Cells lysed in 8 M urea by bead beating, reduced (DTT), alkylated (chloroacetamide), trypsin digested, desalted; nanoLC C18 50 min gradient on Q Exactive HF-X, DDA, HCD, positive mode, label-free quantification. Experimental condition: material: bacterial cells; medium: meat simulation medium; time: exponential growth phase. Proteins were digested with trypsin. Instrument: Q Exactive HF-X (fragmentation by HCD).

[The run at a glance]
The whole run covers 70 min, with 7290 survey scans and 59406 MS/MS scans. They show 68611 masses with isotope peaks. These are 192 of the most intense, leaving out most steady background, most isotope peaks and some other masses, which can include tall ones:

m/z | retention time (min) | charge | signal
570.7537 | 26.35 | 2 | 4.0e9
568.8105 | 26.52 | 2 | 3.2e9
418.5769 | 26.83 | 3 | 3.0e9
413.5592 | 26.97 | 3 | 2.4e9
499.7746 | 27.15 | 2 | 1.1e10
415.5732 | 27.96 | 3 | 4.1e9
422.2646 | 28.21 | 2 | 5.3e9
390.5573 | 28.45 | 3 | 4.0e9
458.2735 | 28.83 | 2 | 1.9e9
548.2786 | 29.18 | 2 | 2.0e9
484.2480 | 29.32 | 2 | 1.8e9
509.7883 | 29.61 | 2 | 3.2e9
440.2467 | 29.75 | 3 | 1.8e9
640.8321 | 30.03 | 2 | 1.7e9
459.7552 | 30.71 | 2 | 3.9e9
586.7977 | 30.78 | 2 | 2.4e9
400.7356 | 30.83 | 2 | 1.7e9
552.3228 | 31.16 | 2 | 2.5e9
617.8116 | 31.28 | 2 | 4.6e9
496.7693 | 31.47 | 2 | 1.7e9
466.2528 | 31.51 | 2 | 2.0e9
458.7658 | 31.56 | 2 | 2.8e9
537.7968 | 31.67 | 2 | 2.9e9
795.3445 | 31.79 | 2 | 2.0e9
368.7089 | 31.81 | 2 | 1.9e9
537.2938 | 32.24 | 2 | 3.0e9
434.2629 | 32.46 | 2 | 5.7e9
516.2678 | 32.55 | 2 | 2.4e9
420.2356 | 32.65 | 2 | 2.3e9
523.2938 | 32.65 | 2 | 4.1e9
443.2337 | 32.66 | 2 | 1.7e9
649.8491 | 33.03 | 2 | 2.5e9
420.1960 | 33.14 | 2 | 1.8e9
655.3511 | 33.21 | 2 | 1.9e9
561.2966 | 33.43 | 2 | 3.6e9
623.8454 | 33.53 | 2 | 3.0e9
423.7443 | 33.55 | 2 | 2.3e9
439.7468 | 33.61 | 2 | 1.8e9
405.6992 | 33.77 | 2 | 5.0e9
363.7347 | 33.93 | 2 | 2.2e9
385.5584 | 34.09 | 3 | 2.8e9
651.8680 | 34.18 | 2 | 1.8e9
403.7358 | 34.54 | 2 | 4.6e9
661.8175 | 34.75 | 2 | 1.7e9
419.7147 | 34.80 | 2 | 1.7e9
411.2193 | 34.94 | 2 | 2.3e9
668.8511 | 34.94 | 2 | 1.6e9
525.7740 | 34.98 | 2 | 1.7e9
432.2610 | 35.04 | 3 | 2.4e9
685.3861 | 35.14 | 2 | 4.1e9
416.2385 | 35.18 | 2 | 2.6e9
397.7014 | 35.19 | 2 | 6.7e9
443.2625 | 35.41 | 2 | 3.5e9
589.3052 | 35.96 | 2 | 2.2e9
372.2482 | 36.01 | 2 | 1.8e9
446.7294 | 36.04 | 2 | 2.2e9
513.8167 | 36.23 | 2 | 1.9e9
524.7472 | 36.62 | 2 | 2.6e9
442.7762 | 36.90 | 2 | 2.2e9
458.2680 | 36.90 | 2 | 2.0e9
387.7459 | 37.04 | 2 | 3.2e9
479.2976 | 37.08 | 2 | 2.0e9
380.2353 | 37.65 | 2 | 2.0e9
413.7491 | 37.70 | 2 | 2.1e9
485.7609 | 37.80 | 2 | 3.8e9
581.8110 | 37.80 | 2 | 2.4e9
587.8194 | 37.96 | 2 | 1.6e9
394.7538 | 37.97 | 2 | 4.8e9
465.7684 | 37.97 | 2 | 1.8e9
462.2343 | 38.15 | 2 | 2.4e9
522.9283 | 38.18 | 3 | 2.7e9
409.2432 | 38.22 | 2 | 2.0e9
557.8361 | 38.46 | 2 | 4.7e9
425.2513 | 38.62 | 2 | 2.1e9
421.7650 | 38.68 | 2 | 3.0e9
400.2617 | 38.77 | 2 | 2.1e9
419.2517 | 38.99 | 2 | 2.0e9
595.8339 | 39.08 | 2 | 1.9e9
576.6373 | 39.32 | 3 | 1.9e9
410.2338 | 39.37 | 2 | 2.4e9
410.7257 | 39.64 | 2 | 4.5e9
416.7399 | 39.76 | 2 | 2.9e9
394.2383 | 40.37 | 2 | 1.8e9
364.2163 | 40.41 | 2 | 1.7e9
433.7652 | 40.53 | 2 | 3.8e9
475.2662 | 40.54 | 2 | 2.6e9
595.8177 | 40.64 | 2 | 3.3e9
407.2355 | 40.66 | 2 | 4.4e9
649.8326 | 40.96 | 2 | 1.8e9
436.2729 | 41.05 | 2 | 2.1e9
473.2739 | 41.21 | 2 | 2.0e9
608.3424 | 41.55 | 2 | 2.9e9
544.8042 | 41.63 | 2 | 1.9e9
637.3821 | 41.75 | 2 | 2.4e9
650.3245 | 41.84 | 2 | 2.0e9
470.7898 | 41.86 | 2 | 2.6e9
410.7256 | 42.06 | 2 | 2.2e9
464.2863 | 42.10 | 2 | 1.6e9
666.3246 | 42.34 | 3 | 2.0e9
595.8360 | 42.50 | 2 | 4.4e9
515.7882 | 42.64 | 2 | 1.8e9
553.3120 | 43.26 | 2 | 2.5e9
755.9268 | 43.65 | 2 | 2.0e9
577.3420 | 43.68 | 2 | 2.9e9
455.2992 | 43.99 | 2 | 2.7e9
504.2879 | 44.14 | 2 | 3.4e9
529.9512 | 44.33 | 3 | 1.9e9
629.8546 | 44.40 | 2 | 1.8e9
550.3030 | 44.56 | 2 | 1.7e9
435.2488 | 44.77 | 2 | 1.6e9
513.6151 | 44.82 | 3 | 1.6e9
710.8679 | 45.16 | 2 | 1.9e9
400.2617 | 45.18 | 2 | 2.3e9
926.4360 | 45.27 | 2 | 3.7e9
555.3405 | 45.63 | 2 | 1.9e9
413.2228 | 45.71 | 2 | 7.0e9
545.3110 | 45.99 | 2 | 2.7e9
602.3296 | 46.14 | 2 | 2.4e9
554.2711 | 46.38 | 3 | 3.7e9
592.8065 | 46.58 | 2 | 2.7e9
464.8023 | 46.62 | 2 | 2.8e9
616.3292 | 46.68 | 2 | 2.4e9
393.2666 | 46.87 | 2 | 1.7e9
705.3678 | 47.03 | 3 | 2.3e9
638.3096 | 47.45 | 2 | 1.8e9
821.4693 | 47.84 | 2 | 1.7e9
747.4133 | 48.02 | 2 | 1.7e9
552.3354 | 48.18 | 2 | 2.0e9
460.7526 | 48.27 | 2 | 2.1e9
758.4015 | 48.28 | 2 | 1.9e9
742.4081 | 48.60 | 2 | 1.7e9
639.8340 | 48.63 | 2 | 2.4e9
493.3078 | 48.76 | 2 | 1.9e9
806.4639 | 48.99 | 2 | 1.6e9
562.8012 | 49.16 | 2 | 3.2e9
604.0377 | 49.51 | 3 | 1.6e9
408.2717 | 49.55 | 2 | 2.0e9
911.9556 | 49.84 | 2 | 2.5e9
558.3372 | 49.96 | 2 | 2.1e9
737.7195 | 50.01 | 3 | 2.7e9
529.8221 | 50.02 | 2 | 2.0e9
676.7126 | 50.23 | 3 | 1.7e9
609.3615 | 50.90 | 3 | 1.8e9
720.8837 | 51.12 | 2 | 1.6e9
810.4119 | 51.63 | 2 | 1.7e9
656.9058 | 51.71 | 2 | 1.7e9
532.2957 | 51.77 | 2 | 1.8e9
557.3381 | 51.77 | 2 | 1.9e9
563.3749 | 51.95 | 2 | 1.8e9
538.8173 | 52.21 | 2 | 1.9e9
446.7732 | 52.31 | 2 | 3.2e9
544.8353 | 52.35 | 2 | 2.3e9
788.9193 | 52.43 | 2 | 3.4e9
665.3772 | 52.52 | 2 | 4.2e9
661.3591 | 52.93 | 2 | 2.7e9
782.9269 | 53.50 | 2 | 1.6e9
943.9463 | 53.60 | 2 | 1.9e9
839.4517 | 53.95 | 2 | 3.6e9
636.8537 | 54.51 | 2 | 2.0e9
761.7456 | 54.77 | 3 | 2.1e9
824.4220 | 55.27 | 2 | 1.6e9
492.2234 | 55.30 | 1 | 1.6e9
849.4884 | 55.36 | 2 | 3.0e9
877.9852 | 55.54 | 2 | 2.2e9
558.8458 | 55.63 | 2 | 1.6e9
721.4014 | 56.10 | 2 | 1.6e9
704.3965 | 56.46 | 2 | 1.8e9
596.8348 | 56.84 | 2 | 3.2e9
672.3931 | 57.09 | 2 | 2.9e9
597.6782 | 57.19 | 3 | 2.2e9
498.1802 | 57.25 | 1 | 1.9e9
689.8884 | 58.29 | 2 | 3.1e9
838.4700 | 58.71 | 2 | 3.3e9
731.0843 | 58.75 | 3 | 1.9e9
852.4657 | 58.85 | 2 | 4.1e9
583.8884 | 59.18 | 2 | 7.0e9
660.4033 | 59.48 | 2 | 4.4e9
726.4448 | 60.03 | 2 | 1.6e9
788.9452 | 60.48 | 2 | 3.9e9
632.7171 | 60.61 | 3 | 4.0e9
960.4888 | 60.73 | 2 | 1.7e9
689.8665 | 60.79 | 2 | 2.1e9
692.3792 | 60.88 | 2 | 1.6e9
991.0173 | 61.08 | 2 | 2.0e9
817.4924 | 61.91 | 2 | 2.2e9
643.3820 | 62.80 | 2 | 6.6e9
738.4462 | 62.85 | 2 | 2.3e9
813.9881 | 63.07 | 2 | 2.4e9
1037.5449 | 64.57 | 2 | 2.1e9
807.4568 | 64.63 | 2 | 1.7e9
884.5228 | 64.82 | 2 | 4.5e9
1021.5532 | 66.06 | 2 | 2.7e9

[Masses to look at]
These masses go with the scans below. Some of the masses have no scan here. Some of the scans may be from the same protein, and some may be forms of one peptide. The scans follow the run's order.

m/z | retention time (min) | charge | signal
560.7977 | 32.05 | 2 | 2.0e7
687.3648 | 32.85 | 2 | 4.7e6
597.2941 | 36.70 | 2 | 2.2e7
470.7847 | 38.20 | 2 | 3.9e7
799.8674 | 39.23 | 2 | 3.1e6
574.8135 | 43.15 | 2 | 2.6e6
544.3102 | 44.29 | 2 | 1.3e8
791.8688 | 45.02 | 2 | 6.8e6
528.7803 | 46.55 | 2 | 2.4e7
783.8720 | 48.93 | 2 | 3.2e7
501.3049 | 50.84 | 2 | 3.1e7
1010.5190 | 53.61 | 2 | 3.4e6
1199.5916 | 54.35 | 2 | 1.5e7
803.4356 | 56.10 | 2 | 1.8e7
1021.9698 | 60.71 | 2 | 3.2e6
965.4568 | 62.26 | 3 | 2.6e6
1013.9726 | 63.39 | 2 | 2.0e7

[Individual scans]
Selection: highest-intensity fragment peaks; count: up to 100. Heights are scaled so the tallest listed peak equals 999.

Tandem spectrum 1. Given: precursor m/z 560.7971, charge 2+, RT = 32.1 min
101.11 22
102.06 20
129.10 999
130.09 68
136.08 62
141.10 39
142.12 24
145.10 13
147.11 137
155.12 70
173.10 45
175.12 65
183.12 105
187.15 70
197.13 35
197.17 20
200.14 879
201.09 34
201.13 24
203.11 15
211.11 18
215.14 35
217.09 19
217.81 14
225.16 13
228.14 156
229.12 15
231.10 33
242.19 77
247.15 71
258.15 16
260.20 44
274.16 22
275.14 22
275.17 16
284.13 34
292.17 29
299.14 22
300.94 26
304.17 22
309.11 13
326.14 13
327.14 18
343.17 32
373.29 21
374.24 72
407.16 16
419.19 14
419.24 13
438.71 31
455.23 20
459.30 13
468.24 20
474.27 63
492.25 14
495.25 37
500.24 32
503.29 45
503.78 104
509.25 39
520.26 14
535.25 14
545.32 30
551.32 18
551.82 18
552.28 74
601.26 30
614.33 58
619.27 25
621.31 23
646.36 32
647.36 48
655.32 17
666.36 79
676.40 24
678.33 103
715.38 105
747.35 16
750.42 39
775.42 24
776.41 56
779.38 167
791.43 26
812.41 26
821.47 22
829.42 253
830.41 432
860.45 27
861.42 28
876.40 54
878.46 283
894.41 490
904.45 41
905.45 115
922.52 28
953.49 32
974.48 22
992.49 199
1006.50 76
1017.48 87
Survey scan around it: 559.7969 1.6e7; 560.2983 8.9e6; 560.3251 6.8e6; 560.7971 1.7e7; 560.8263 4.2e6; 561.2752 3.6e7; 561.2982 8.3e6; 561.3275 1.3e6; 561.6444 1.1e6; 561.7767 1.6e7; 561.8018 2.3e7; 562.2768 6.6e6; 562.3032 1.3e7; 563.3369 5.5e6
Peak annotations:
147.11,y1 +K
260.20,y2 +I
374.24,y4 +GG
503.29,y5 +E
666.36,y6 +Y
829.42,y7 +Y
992.49,y8 +Y
292.17,b2 +KY
455.23,b3 +Y
747.35,b5 +YE
974.48,b8 +GGI
129.10,y1-H2O
130.09,y1-NH3
242.19,y2-H2O
274.16,b2-H2O
275.14,b2-NH3
101.11,a1
552.28,prec-NH3 2+
102.06,immonium E
136.08,immonium Y
Match: KYYYEGGIK, very strong
Protein: DNA gyrase subunit B (gyrB, A0A1D2L125)

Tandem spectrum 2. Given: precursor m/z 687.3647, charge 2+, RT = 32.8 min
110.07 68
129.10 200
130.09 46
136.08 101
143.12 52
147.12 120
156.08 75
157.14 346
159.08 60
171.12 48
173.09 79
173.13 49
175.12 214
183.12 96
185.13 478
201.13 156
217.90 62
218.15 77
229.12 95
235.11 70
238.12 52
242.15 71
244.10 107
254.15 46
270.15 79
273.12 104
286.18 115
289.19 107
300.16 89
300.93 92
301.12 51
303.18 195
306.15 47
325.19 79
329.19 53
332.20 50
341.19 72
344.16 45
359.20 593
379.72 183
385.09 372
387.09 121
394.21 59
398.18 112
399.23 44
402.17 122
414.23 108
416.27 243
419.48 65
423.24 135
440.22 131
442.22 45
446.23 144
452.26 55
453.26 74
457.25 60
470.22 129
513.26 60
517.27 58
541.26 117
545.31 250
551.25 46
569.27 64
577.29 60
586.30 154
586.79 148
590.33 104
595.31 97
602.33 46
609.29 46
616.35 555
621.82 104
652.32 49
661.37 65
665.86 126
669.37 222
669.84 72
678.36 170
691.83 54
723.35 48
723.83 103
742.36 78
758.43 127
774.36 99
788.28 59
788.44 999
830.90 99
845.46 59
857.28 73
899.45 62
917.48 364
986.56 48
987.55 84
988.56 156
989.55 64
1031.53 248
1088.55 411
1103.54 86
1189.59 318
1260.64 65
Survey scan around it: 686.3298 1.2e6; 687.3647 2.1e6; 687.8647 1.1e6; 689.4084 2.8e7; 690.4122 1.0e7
Peak annotations:
175.12,y1 +R
303.18,y2 +Q
416.27,y3 +I
545.31,y4 +E
616.35,y5 +A
788.44,y7 +TA
917.48,y8 +E
1031.53,y9 +N
1088.55,y10 +G
1189.59,y11 +T
595.31,y11 2+
1260.64,y12 +A
185.13,b2 +LA
286.18,b3 +T
457.25,b5 +GN
399.23,y3-NH3
669.37,y6-H2O
586.30,y11-H2O 2+
586.79,y11-NH3 2+
621.82,y12-H2O 2+
325.19,b4-H2O
440.22,b5-NH3
569.27,b6-NH3
157.14,a2
678.36,prec-H2O 2+
159.08,TG internal
173.09,AT internal
242.15,IQ internal
244.10,NE internal
273.12,TGN internal
301.12,GNE internal
344.16,ATGN internal
402.17,TGNE internal
Match: LATGNETAAEIQR, very strong
Protein: Uncharacterized protein (CNY62_02500, A0A1D2K9B9)

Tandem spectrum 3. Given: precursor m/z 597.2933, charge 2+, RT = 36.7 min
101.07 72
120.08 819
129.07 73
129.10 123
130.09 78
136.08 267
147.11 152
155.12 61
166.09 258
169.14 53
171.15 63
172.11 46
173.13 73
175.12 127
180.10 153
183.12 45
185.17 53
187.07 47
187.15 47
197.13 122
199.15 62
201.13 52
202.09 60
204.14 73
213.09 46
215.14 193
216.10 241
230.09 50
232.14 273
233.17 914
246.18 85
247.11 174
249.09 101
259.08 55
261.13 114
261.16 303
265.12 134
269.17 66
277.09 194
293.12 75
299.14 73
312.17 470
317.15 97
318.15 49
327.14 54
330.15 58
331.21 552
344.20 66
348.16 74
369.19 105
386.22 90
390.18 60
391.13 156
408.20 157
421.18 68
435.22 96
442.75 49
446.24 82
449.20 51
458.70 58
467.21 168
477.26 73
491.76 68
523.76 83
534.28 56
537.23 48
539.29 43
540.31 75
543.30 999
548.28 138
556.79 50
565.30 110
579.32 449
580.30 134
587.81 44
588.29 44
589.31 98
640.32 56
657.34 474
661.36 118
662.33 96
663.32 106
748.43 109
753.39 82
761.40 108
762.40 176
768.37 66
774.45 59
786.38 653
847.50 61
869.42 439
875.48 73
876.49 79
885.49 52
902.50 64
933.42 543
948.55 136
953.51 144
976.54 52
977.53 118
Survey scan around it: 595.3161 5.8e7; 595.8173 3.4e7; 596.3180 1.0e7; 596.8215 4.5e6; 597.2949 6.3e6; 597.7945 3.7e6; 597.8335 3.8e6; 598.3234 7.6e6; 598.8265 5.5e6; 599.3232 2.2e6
Peak annotations:
175.12,y1 +R
232.14,y2 +G
331.21,y3 +V
446.24,y4 +D
543.30,y5 +P
657.34,y6 +N
786.38,y7 +E
933.42,y8 +M(ox)
467.21,y8 2+
523.76,y9 2+ +L
261.16,b2 +FL
408.20,b3 +M(ox)
640.32,y6-NH3
768.37,y7-H2O
869.42,y8-CH4SO
435.22,y8-CH4SO 2+
458.70,y8-NH3 2+
491.76,y9-CH4SO 2+
344.20,b3-CH4SO
233.17,a2
565.30,prec-CH4SO 2+
588.29,prec-H2O 2+
213.09,PD internal
249.09,M(ox)E-CO internal
259.08,M(ox)E-H2O internal
261.13,LM(ox) internal
277.09,M(ox)E internal
327.14,NPD internal
390.18,LM(ox)E internal
391.13,M(ox)EN internal
120.08,immonium F
Match: FLM(ox)ENPDVGR, very strong
Protein: DNA gyrase subunit B (gyrB, A0A1D2L125)

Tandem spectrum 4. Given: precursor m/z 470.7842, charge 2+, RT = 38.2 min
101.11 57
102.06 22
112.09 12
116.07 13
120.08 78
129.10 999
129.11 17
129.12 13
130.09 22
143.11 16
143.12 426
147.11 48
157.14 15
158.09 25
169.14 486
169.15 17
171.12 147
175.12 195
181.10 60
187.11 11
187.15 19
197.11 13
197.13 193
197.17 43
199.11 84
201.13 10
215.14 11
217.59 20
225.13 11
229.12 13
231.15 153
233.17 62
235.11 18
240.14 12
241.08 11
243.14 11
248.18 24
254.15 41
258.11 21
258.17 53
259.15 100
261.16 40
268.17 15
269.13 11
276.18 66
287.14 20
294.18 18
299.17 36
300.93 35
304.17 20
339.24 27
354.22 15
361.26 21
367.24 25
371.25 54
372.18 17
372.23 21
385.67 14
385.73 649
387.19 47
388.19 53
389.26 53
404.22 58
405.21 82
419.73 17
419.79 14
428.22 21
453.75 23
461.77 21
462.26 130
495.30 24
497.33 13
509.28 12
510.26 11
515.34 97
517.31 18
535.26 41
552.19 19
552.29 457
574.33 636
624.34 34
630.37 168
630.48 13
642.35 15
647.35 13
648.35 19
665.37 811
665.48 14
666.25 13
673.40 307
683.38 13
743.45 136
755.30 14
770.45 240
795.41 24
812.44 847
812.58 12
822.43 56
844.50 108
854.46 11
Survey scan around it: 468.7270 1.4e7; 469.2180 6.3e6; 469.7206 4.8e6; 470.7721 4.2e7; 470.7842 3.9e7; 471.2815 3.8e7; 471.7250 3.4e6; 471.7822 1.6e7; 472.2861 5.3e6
Peak annotations:
147.11,y1 +K
404.22,y3 +QE
517.31,y4 +I
574.33,y5 +G
673.40,y6 +V
770.45,y7 +P
385.73,y7 2+
171.12,b2 +GI
268.17,b3 +P
367.24,b4 +V
129.10,y1-H2O
130.09,y1-NH3
387.19,y3-NH3
143.12,a2
339.24,a4
254.15,PVG internal
299.17,GIQ internal
428.22,GIQE internal
495.30,PVGIQ internal
624.34,PVGIQE internal
101.11,immonium K
102.06,immonium E
Match: GIPVGIQEK, very strong
Protein: DNA gyrase subunit B (gyrB, A0A1D2L125)
Probable second peptide in the scan: KFIFTER/2 at m/z 470.77, with y1 175.12, y2 304.17, b3 389.26, y3 405.21, y4 552.29, y5 665.37, y6 812.44

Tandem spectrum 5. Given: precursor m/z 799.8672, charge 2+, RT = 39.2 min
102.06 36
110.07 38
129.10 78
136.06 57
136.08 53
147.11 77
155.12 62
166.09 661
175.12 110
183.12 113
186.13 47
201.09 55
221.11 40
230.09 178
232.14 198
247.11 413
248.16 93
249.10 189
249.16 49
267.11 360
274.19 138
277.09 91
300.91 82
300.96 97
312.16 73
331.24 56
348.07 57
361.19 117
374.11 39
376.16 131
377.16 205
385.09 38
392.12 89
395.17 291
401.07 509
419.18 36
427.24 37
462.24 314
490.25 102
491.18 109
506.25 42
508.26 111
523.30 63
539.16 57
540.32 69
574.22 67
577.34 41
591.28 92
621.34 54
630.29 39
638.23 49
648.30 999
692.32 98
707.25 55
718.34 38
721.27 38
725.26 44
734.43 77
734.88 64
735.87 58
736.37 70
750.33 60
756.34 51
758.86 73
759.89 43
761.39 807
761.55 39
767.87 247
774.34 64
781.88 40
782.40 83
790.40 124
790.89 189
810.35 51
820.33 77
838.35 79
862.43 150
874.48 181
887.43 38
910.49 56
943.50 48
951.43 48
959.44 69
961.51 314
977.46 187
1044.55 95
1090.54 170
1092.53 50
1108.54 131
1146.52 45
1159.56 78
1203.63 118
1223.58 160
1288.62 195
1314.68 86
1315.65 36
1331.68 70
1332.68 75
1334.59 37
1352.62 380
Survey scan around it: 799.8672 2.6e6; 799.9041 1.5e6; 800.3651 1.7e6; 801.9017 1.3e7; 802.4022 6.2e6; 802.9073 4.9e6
Peak annotations:
175.12,y1 +R
232.14,y2 +G
361.19,y3 +E
462.24,y4 +T
591.28,y5 +E
648.30,y6 +G
761.39,y7 +I
874.48,y8 +I
961.51,y9 +S
1108.54,y10 +M(ox)
1223.58,y11 +D
1352.62,y12 +E
750.33,y13 2+ +M(ox)
247.11,b2 +VM(ox)
376.16,b3 +E
491.18,b4 +D
638.23,b5 +M(ox)
725.26,b6 +S
838.35,b7 +I
951.43,b8 +I
630.29,y6-H2O
943.50,y9-H2O
1044.55,y10-CH4SO
1090.54,y10-H2O
1288.62,y12-CH4SO
1334.59,y12-H2O
718.34,y13-CH4SO 2+
183.12,b2-CH4SO
312.16,b3-CH4SO
574.22,b5-CH4SO
707.25,b6-H2O
774.34,b7-CH4SO
820.33,b7-H2O
887.43,b8-CH4SO
810.35,a7
767.87,prec-CH4SO 2+
277.09,M(ox)E internal
374.11,M(ox)ED-H2O internal
392.12,M(ox)ED internal
539.16,M(ox)EDM(ox) internal
102.06,immonium E
Match: VM(ox)EDM(ox)SIIGETEGR, very strong
Protein: DNA gyrase subunit B (gyrB, A0A1D2L125)
Probable second peptide in the scan: EHQIIDGLGEEETK/2 at m/z 799.40, with y1 147.11, y2 248.16, b2 267.11, b3 395.17, y4 506.25, b4 508.26, b5 621.34, y6 692.32, y8 862.43, y9 977.46, y11 1203.63, y12 1331.68

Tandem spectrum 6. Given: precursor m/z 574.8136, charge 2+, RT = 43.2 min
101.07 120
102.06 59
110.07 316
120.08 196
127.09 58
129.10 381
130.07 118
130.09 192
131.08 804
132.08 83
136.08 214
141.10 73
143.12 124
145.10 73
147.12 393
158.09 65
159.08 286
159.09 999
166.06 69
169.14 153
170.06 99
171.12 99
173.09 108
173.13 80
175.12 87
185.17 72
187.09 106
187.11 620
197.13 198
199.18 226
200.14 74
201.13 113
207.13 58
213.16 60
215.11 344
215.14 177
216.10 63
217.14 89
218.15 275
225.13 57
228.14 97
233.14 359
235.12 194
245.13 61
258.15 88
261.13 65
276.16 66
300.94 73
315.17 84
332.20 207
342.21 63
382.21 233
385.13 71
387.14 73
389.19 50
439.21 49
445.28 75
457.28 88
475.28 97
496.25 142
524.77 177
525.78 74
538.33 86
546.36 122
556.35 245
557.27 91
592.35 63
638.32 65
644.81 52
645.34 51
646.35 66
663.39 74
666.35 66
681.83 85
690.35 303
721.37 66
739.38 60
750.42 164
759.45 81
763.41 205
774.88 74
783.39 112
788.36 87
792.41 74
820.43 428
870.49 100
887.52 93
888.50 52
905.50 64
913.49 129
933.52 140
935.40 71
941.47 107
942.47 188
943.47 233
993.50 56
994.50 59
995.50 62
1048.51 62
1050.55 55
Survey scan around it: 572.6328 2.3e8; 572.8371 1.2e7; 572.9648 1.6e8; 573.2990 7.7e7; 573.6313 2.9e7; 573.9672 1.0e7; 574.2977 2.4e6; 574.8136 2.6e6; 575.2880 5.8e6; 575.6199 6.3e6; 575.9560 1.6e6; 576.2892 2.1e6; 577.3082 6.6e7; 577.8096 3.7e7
Peak annotations:
147.12,y1 +K
276.16,y2 +E
496.25,y4 +GY
666.35,y6 +GI
763.41,y7 +P
382.21,y7 2+
820.43,y8 +G
933.52,y9 +I
215.11,b2 +DV
129.10,y1-H2O
130.09,y1-NH3
258.15,y2-H2O
187.11,a2
102.06,immonium E
136.08,immonium Y
Match: DVIGPGIGYEK at M+1, very strong
Protein: Uncharacterized protein (CNY62_02500, A0A1D2K9B9)

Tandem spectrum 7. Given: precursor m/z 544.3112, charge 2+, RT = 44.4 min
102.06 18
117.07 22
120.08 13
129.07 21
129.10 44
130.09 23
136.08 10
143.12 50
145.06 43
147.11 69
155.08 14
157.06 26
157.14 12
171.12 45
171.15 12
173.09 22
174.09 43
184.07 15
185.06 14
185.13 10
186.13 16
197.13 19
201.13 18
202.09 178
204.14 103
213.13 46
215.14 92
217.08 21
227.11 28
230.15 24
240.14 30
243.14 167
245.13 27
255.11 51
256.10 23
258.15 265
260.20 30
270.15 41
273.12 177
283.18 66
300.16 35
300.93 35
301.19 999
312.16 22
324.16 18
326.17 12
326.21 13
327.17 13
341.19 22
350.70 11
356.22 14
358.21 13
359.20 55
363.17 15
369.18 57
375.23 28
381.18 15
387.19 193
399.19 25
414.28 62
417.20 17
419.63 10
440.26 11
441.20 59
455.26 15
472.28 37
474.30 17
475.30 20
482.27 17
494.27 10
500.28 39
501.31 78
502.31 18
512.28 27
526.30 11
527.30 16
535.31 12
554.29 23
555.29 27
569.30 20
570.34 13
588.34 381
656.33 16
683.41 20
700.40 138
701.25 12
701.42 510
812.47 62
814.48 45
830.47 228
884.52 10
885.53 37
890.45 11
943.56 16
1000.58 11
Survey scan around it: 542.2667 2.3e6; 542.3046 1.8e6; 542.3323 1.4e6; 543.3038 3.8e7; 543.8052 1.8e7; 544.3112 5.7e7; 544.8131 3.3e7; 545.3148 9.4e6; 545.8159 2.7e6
Peak annotations:
147.11,y1 +K
204.14,y2 +G
301.19,y3 +P
414.28,y4 +L
501.31,y5 +S
588.34,y6 +S
830.47,y8 +EI
943.56,y9 +L
472.28,y9 2+
1000.58,y10 +G
145.06,b2 +SG
258.15,b3 +L
387.19,b4 +E
500.28,b5 +I
129.10,y1-H2O
130.09,y1-NH3
186.13,y2-H2O
283.18,y3-H2O
570.34,y6-H2O
812.47,y8-H2O
240.14,b3-H2O
369.18,b4-H2O
482.27,b5-H2O
569.30,b6-H2O
656.33,b7-H2O
117.07,a2
230.15,a3
359.20,a4
535.31,prec-H2O 2+
143.12,GL-CO internal
155.08,PG internal
171.12,GL internal
201.13,IS internal
215.14,LE-CO internal
243.14,LE internal
300.16,GLE internal
356.22,LEI internal
417.20,EISS internal
102.06,immonium E
Match: SGLEISSLPGK, very strong
Protein: DNA gyrase subunit B (gyrB, A0A1D2L125)

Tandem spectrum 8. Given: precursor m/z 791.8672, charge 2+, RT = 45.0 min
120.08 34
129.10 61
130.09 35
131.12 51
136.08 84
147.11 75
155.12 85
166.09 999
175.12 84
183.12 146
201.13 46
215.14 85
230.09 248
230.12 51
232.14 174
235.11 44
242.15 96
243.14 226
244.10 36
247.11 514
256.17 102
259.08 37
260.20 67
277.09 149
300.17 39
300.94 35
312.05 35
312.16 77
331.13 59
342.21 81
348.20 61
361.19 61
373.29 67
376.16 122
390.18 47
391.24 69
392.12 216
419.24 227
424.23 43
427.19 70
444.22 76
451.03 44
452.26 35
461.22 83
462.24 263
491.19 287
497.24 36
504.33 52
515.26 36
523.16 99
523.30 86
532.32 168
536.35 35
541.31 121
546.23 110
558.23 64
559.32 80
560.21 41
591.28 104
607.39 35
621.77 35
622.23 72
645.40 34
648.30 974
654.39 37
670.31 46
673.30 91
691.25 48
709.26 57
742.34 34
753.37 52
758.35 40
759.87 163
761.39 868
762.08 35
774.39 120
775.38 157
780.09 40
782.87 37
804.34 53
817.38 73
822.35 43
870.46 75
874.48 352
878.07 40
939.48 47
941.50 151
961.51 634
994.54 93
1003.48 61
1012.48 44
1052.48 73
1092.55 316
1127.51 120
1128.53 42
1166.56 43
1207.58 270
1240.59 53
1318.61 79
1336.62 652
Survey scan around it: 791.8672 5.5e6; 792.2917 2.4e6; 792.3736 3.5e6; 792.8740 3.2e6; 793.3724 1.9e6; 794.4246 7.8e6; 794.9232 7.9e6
Compared with scan 5, this peptide measures about 16.00 Da lighter. Recurring here: scan 5's y2, y3, y4, y5, y6, y7, y8 and y9. Moved by the same mass: scan 5's b5 to 622.23, b6 to 709.26, b7 to 822.35, y10 to 1092.55, y11 to 1207.58.
Peak annotations:
175.12,y1 +R
232.14,y2 +G
361.19,y3 +E
462.24,y4 +T
591.28,y5 +E
648.30,y6 +G
761.39,y7 +I
874.48,y8 +I
961.51,y9 +S
1092.55,y10 +M
1207.58,y11 +D
1336.62,y12 +E
742.34,y13 2+ +M(ox)
247.11,b2 +VM(ox)
376.16,b3 +E
491.19,b4 +D
622.23,b5 +M
709.26,b6 +S
822.35,b7 +I
1318.61,y12-H2O
183.12,b2-CH4SO
312.16,b3-CH4SO
427.19,b4-CH4SO
558.23,b5-CH4SO
758.35,b7-CH4SO
804.34,b7-H2O
759.87,prec-CH4SO 2+
782.87,prec-H2O 2+
201.13,SI internal
259.08,M(ox)E-H2O internal
277.09,M(ox)E internal
392.12,M(ox)ED internal
523.16,M(ox)EDM internal
Match: VM(ox)EDMSIIGETEGR, very strong
Protein: DNA gyrase subunit B (gyrB, A0A1D2L125)

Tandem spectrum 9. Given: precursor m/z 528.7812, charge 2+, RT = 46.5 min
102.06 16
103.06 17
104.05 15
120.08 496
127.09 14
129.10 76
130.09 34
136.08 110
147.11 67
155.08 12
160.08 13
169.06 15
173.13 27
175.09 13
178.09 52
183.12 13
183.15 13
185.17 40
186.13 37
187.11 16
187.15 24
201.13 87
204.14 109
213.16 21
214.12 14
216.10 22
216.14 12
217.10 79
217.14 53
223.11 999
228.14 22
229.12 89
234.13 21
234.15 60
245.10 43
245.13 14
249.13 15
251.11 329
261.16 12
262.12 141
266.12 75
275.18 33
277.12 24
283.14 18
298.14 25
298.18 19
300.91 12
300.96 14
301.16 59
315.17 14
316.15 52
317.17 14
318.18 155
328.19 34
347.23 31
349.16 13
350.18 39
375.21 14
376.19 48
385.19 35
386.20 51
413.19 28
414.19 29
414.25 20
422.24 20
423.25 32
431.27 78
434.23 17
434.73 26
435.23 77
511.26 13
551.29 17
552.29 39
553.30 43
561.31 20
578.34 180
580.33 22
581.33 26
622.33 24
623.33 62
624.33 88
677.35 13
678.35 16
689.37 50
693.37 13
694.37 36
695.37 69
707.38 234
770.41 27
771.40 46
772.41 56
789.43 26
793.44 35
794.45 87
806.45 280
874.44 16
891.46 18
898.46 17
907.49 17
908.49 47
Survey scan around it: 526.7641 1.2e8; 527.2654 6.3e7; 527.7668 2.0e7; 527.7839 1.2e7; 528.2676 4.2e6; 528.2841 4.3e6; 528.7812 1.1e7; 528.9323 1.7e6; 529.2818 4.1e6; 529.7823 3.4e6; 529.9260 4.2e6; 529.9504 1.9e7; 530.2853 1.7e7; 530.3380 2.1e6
Peak annotations:
147.11,y1 +K
204.14,y2 +G
318.18,y3 +N
431.27,y4 +L
216.14,y4 2+
578.34,y5 +F
707.38,y6 +E
806.45,y7 +V
251.11,b2 +SY
350.18,b3 +V
129.10,y1-H2O
130.09,y1-NH3
186.13,y2-H2O
187.11,y2-NH3
301.16,y3-NH3
414.25,y4-NH3
561.31,y5-NH3
689.37,y6-H2O
789.43,y7-NH3
223.11,a2
201.13,VE-CO internal
228.14,LN internal
229.12,VE internal
249.13,EF-CO internal
261.16,FL internal
277.12,EF internal
375.21,FLN internal
376.19,VEF internal
102.06,immonium E
120.08,immonium F
136.08,immonium Y
Match: SYVEFLNGK, very strong
Protein: DNA gyrase subunit B (gyrB, A0A1D2L125)

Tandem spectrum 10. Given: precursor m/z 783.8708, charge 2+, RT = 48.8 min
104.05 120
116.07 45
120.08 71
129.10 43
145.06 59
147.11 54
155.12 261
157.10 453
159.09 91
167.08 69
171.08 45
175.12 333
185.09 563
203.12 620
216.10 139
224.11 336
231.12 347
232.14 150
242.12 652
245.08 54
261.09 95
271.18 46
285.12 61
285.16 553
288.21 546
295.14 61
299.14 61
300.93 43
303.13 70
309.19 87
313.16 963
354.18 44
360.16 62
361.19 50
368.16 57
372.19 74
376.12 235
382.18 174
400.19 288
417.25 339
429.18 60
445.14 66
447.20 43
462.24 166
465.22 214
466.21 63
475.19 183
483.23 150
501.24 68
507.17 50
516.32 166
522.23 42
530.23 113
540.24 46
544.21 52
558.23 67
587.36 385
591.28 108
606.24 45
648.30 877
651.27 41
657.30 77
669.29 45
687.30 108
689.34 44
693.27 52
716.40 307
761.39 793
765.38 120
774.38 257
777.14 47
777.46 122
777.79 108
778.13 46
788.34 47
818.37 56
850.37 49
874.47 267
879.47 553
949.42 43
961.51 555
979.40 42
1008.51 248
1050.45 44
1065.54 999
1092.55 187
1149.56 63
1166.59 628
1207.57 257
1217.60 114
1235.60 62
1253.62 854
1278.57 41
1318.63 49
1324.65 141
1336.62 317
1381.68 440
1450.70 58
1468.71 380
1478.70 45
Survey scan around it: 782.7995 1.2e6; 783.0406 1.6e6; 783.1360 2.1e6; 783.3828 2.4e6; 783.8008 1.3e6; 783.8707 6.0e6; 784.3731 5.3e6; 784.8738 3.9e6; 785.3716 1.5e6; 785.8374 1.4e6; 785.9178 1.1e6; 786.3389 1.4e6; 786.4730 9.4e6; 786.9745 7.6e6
Compared with scan 8, this peptide measures about 15.99 Da lighter. The peaks in common include scan 8's y5, y6, y7, y8, y9, y10, y11 and y12. Shifted by that mass: that scan's b2 to 231.12, b3 to 360.16, b4 to 475.19, b5 to 606.24, b6 to 693.27.
Peak annotations:
175.12,y1 +R
232.14,y2 +G
361.19,y3 +E
462.24,y4 +T
591.28,y5 +E
648.30,y6 +G
761.39,y7 +I
874.47,y8 +I
961.51,y9 +S
1092.55,y10 +M
1207.57,y11 +D
1336.62,y12 +E
231.12,b2 +VM
360.16,b3 +E
475.19,b4 +D
606.24,b5 +M
693.27,b6 +S
372.19,y7-H2O 2+
1318.63,y12-H2O
788.34,b7-H2O
203.12,a2
447.20,a4
376.12,MED internal
507.17,MEDM internal
104.05,immonium M
Match: VMEDMSIIGETEGR, very strong
Protein: DNA gyrase subunit B (gyrB, A0A1D2L125)

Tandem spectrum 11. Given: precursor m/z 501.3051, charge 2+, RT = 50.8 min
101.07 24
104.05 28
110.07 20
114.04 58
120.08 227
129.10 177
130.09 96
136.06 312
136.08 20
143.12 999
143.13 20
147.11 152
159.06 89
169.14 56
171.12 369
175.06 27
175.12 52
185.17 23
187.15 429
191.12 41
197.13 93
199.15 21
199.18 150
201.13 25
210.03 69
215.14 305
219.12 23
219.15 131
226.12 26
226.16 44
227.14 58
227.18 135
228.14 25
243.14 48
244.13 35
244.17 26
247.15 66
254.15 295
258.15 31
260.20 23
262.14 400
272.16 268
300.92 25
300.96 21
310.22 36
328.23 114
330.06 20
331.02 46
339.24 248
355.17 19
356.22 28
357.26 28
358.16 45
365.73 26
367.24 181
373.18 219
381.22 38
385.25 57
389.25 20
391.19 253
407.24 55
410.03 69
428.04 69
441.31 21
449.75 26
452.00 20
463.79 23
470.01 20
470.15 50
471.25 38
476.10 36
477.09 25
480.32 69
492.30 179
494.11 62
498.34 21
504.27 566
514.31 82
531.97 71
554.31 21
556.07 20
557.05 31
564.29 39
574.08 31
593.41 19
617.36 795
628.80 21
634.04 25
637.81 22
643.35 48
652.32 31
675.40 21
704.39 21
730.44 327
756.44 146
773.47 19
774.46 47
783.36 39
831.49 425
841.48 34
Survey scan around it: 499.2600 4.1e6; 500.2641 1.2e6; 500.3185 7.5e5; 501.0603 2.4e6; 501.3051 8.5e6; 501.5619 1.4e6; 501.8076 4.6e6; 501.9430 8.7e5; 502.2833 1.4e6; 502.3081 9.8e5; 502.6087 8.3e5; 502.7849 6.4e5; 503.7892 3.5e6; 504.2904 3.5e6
Peak annotations:
147.11,y1 +K
262.14,y2 +D
391.19,y3 +E
504.27,y4 +I
617.36,y5 +I
730.44,y6 +L
365.73,y6 2+
831.49,y7 +T
171.12,b2 +GL
272.16,b3 +T
385.25,b4 +L
498.34,b5 +I
129.10,y1-H2O
130.09,y1-NH3
244.13,y2-H2O
373.18,y3-H2O
407.24,y7-H2O 2+
463.79,y8-H2O 2+
254.15,b3-H2O
367.24,b4-H2O
480.32,b5-H2O
593.41,b6-H2O
143.12,a2
244.17,a3
357.26,a4
492.30,prec-H2O 2+
187.15,LT-CO internal
197.13,LT-H2O internal
199.18,LI-CO internal
215.14,LT internal
227.18,LI internal
243.14,IE internal
310.22,LTL-H2O internal
328.23,LTL internal
356.22,IIE internal
358.16,IED internal
441.31,LTLI internal
471.25,IIED internal
Match: GLTLIIEDK, very strong
Protein: DNA gyrase subunit B (gyrB, A0A1D2L125)

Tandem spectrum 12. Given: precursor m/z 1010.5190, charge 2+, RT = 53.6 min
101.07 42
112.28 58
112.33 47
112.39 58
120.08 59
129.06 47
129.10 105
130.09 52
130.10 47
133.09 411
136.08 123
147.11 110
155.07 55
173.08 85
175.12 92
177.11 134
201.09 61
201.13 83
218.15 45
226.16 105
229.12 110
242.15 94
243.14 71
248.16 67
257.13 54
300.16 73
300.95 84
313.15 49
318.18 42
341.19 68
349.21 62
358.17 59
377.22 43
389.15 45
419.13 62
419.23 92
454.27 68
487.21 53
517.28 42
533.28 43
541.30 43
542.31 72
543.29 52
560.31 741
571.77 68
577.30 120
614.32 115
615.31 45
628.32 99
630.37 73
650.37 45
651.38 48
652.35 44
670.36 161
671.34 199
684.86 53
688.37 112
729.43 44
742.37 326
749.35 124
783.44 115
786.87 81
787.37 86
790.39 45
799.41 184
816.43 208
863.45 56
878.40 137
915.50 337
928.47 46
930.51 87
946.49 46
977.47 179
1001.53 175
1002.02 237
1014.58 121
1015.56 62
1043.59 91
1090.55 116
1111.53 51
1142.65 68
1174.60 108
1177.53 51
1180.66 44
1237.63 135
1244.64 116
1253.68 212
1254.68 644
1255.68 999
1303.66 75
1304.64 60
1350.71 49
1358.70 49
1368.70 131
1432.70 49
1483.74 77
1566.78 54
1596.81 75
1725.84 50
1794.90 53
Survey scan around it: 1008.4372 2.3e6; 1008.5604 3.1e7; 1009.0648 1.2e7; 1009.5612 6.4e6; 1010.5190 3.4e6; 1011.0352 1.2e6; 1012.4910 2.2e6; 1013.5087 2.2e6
Peak annotations:
147.11,y1 +K
218.15,y2 +A
419.23,y5 +GGS
577.30,y7 +SA
749.35,y9 +GD
878.40,y10 +E
977.47,y11 +V
1090.55,y12 +I
1237.63,y13 +F
1350.71,y14 +L
1566.78,y16 +SE
1794.90,y18 +DL
946.49,y19 2+ +P
226.16,b2 +KP
341.19,b3 +D
454.27,b4 +L
541.30,b5 +S
670.36,b6 +E
783.44,b7 +L
930.51,b8 +F
1043.59,b9 +I
129.10,y1-H2O
130.09,y1-NH3
201.13,y2-NH3
1254.68,b11-NH3
928.47,b19-H2O 2+
1001.53,prec-H2O 2+
1002.02,prec-NH3 2+
120.08,immonium F
Match: KPDLSELFIVEGDSAGGSAK, strong
Protein: DNA gyrase subunit B (gyrB, A0A1D2L125)

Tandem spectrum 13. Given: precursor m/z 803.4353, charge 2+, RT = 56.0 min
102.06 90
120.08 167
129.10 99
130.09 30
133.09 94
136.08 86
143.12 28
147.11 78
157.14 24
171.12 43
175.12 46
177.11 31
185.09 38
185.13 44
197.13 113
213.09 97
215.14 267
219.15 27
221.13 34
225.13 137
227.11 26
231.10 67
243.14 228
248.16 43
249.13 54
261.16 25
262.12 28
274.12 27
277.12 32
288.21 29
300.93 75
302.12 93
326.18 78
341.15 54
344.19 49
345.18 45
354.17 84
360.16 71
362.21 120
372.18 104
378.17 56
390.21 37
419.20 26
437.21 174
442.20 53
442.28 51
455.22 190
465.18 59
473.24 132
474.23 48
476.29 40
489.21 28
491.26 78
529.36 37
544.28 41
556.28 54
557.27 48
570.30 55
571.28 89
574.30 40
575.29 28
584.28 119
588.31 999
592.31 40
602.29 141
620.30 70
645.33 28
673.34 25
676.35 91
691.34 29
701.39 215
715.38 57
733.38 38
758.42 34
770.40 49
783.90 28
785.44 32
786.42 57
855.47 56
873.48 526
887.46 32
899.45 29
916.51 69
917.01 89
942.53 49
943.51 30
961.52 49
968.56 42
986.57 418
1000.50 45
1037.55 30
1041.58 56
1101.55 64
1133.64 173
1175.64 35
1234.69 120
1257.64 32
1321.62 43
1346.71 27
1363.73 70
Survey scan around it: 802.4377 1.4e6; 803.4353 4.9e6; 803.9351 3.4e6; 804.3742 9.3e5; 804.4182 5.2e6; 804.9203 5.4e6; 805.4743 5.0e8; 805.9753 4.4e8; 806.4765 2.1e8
Peak annotations:
147.11,y1 +K
248.16,y2 +T
362.21,y3 +N
491.26,y4 +E
588.31,y5 +P
701.39,y6 +L
873.48,y8 +AT
986.57,y9 +L
1133.64,y10 +F
1234.69,y11 +T
1363.73,y12 +E
243.14,b2 +EL
372.18,b3 +E
620.30,b5 +TF
733.38,b6 +L
129.10,y1-H2O
130.09,y1-NH3
345.18,y3-NH3
473.24,y4-H2O
474.23,y4-NH3
570.30,y5-H2O
571.28,y5-NH3
855.47,y8-H2O
968.56,y9-H2O
1346.71,y12-NH3
225.13,b2-H2O
354.17,b3-H2O
455.22,b4-H2O
602.29,b5-H2O
715.38,b6-H2O
887.46,b8-H2O
102.06,a1
215.14,a2
344.19,a3
157.14,LA-CO internal
185.13,LA internal
213.09,ET-H2O internal
221.13,TF-CO internal
227.11,PE internal
231.10,ET internal
249.13,TF internal
261.16,FL internal
341.15,PEN internal
360.16,ETF-H2O internal
378.17,ETF internal
120.08,immonium F
Match: ELETFLATLPENTK, very strong
Protein: DNA gyrase subunit B (gyrB, A0A1D2L125)

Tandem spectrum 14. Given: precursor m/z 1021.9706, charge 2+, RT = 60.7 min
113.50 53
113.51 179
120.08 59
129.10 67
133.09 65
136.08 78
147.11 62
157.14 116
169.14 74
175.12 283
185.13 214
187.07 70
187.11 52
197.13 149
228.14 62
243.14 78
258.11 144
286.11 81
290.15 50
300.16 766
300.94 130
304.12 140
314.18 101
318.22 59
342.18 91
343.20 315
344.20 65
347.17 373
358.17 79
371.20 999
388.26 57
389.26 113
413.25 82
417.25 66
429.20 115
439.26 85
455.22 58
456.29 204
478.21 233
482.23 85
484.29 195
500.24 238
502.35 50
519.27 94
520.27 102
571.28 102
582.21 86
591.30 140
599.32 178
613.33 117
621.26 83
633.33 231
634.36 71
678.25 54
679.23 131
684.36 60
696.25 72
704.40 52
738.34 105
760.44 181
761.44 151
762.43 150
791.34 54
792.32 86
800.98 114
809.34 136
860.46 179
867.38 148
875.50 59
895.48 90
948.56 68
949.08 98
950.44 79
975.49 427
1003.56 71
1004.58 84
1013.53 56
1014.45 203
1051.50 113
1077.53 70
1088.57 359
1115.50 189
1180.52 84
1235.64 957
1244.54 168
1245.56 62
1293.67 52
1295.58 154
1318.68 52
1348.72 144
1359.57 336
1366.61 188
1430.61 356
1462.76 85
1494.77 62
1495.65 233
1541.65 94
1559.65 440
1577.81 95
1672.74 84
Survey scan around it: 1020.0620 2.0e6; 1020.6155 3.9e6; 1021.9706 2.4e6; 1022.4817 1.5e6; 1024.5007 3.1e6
Peak annotations:
175.12,y1 +R
290.15,y2 +D
347.17,y3 +G
478.21,y4 +M
591.30,y5 +L
738.34,y6 +M(ox)
867.38,y7 +E
1014.45,y8 +F
1115.50,y9 +T
1244.54,y10 +E
1359.57,y11 +D
1430.61,y12 +A
1559.65,y13 +E
1672.74,y14 +I
185.13,b2 +LA
300.16,b3 +D
371.20,b4 +A
484.29,b5 +I
613.33,b6 +E
684.36,b7 +A
1051.50,y9-CH4SO
1295.58,y11-CH4SO
1366.61,y12-CH4SO
1495.65,y13-CH4SO
1541.65,y13-H2O
157.14,a2
343.20,a4
456.29,a5
258.11,ADA internal
314.18,AIE internal
429.20,DAIE internal
120.08,immonium F
Match: LADAIEADETFEM(ox)LMGDR, very strong
Protein: DNA gyrase subunit B (gyrB, A0A1D2L125)

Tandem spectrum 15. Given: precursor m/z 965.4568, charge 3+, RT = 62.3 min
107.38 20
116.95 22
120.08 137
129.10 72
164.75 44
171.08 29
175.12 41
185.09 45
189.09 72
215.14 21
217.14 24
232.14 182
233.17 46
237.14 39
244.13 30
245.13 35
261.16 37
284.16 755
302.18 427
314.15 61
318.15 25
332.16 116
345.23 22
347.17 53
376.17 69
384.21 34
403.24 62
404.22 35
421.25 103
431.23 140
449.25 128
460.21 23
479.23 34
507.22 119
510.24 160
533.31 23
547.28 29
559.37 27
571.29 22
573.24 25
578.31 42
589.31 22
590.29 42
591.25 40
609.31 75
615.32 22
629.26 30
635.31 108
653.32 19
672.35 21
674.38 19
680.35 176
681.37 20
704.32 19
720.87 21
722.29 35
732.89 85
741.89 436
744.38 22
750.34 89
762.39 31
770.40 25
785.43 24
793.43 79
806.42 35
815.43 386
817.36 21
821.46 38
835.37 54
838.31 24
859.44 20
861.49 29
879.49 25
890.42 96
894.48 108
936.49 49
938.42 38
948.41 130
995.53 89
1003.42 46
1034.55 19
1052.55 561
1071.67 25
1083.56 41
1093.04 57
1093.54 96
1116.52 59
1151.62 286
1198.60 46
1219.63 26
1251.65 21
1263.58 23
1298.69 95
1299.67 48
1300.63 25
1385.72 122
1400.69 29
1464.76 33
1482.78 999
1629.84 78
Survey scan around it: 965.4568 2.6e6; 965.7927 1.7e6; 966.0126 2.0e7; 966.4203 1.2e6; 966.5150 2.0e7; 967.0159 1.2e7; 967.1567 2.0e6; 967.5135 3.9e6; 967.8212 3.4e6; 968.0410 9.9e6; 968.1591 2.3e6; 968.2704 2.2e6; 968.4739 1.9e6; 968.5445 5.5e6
Peak annotations:
175.12,y1 +R
345.23,y3 +AV
559.37,y5 +TL
674.38,y6 +D
821.46,y7 +F
936.49,y8 +D
1083.56,y9 +F
1198.60,y10 +D
1400.69,y12 +TT
237.14,b2 +VH
384.21,b3 +F
547.28,b4 +Y
1003.42,b8
1116.52,b9 +I
1263.58,b10 +F
120.08,immonium F
Match: VHFYPDDEIFTETTDFDFDTLAVR at M+1, strong
Protein: DNA gyrase subunit B (gyrB, A0A1D2L125)

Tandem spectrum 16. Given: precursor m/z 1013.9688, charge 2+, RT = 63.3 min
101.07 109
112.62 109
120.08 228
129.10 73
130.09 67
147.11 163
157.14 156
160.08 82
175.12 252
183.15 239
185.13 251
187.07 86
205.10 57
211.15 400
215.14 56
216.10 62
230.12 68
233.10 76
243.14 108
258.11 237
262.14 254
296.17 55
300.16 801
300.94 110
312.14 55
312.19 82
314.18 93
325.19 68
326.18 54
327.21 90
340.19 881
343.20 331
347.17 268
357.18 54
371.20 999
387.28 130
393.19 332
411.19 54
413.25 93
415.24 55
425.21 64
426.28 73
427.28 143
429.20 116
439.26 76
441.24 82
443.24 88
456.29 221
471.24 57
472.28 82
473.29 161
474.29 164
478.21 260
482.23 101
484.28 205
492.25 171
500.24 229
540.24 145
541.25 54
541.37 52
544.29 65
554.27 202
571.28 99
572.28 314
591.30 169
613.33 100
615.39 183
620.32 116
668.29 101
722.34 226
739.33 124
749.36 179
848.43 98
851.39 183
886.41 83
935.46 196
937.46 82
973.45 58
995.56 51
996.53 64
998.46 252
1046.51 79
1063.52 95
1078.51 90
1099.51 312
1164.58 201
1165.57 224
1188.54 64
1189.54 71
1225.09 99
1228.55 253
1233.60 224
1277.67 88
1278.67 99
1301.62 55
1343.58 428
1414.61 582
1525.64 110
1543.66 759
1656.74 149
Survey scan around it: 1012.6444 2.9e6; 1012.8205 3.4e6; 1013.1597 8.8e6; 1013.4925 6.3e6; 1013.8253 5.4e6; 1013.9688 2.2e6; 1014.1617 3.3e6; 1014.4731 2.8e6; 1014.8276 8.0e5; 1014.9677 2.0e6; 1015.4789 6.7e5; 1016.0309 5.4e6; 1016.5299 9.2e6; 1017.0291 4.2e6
Relative to scan 14, this peptide measures about 16.00 Da lighter. Shared peaks include that scan's b3, b4, b5, b6, y1, y3, y4 and y5. Shifted by that mass: scan 14's y6 to 722.34, y7 to 851.39, y8 to 998.46, y9 to 1099.51, y10 to 1228.55.
Peak annotations:
175.12,y1 +R
347.17,y3 +GD
478.21,y4 +M
591.30,y5 +L
722.34,y6 +M
851.39,y7 +E
998.46,y8 +F
1099.51,y9 +T
1228.55,y10 +E
1343.58,y11 +D
1414.61,y12 +A
1543.66,y13 +E
1656.74,y14 +I
185.13,b2 +LA
300.16,b3 +D
371.20,b4 +A
484.28,b5 +I
613.33,b6 +E
541.25,y9-H2O 2+
1525.64,y13-H2O
157.14,a2
343.20,a4
456.29,a5
187.07,AD internal
215.14,IE-CO internal
243.14,IE internal
258.11,ADA internal
296.17,AIE-H2O internal
314.18,AIE internal
429.20,DAIE internal
120.08,immonium F
Match: LADAIEADETFEMLMGDR, strong
Protein: DNA gyrase subunit B (gyrB, A0A1D2L125)

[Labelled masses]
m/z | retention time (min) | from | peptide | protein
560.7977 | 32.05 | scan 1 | KYYYEGGIK | gyrB
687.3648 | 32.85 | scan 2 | LATGNETAAEIQR | Uncharacterized protein (A0A1D2K9B9)
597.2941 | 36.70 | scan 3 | FLM(ox)ENPDVGR | gyrB
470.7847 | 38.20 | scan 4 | GIPVGIQEK | gyrB
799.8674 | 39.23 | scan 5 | VM(ox)EDM(ox)SIIGETEGR | gyrB
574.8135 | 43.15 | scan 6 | DVIGPGIGYEK at M+1 | Uncharacterized protein (A0A1D2K9B9)
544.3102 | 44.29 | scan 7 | SGLEISSLPGK | gyrB
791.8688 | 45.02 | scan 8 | VM(ox)EDMSIIGETEGR | gyrB
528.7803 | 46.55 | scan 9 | SYVEFLNGK | gyrB
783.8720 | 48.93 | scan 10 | VMEDMSIIGETEGR | gyrB
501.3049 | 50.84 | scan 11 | GLTLIIEDK | gyrB
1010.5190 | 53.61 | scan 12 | KPDLSELFIVEGDSAGGSAK | gyrB
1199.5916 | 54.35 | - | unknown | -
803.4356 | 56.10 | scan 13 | ELETFLATLPENTK | gyrB
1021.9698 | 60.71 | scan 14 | LADAIEADETFEM(ox)LMGDR | gyrB
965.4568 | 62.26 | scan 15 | VHFYPDDEIFTETTDFDFDTLAVR at M+1 | gyrB
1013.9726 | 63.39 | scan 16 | LADAIEADETFEMLMGDR | gyrB

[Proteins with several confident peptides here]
- Scans 1, 3, 4, 5, 7, 8, 9, 10, 11, 12, 13, 14, 15 and 16: 11 peptides of DNA gyrase subunit B (gyrB, A0A1D2L125). These scans cover residues 87-95, 160-173, 177-200, 210-218, 227-244, 372-381, 408-418, 426-445, 562-575 and 609-626 of its 646 residues.
- Scans 2 and 6: 2 peptides of Uncharacterized protein (CNY62_02500, A0A1D2K9B9). These scans cover residues 31-41 and 128-140 of its 167 residues.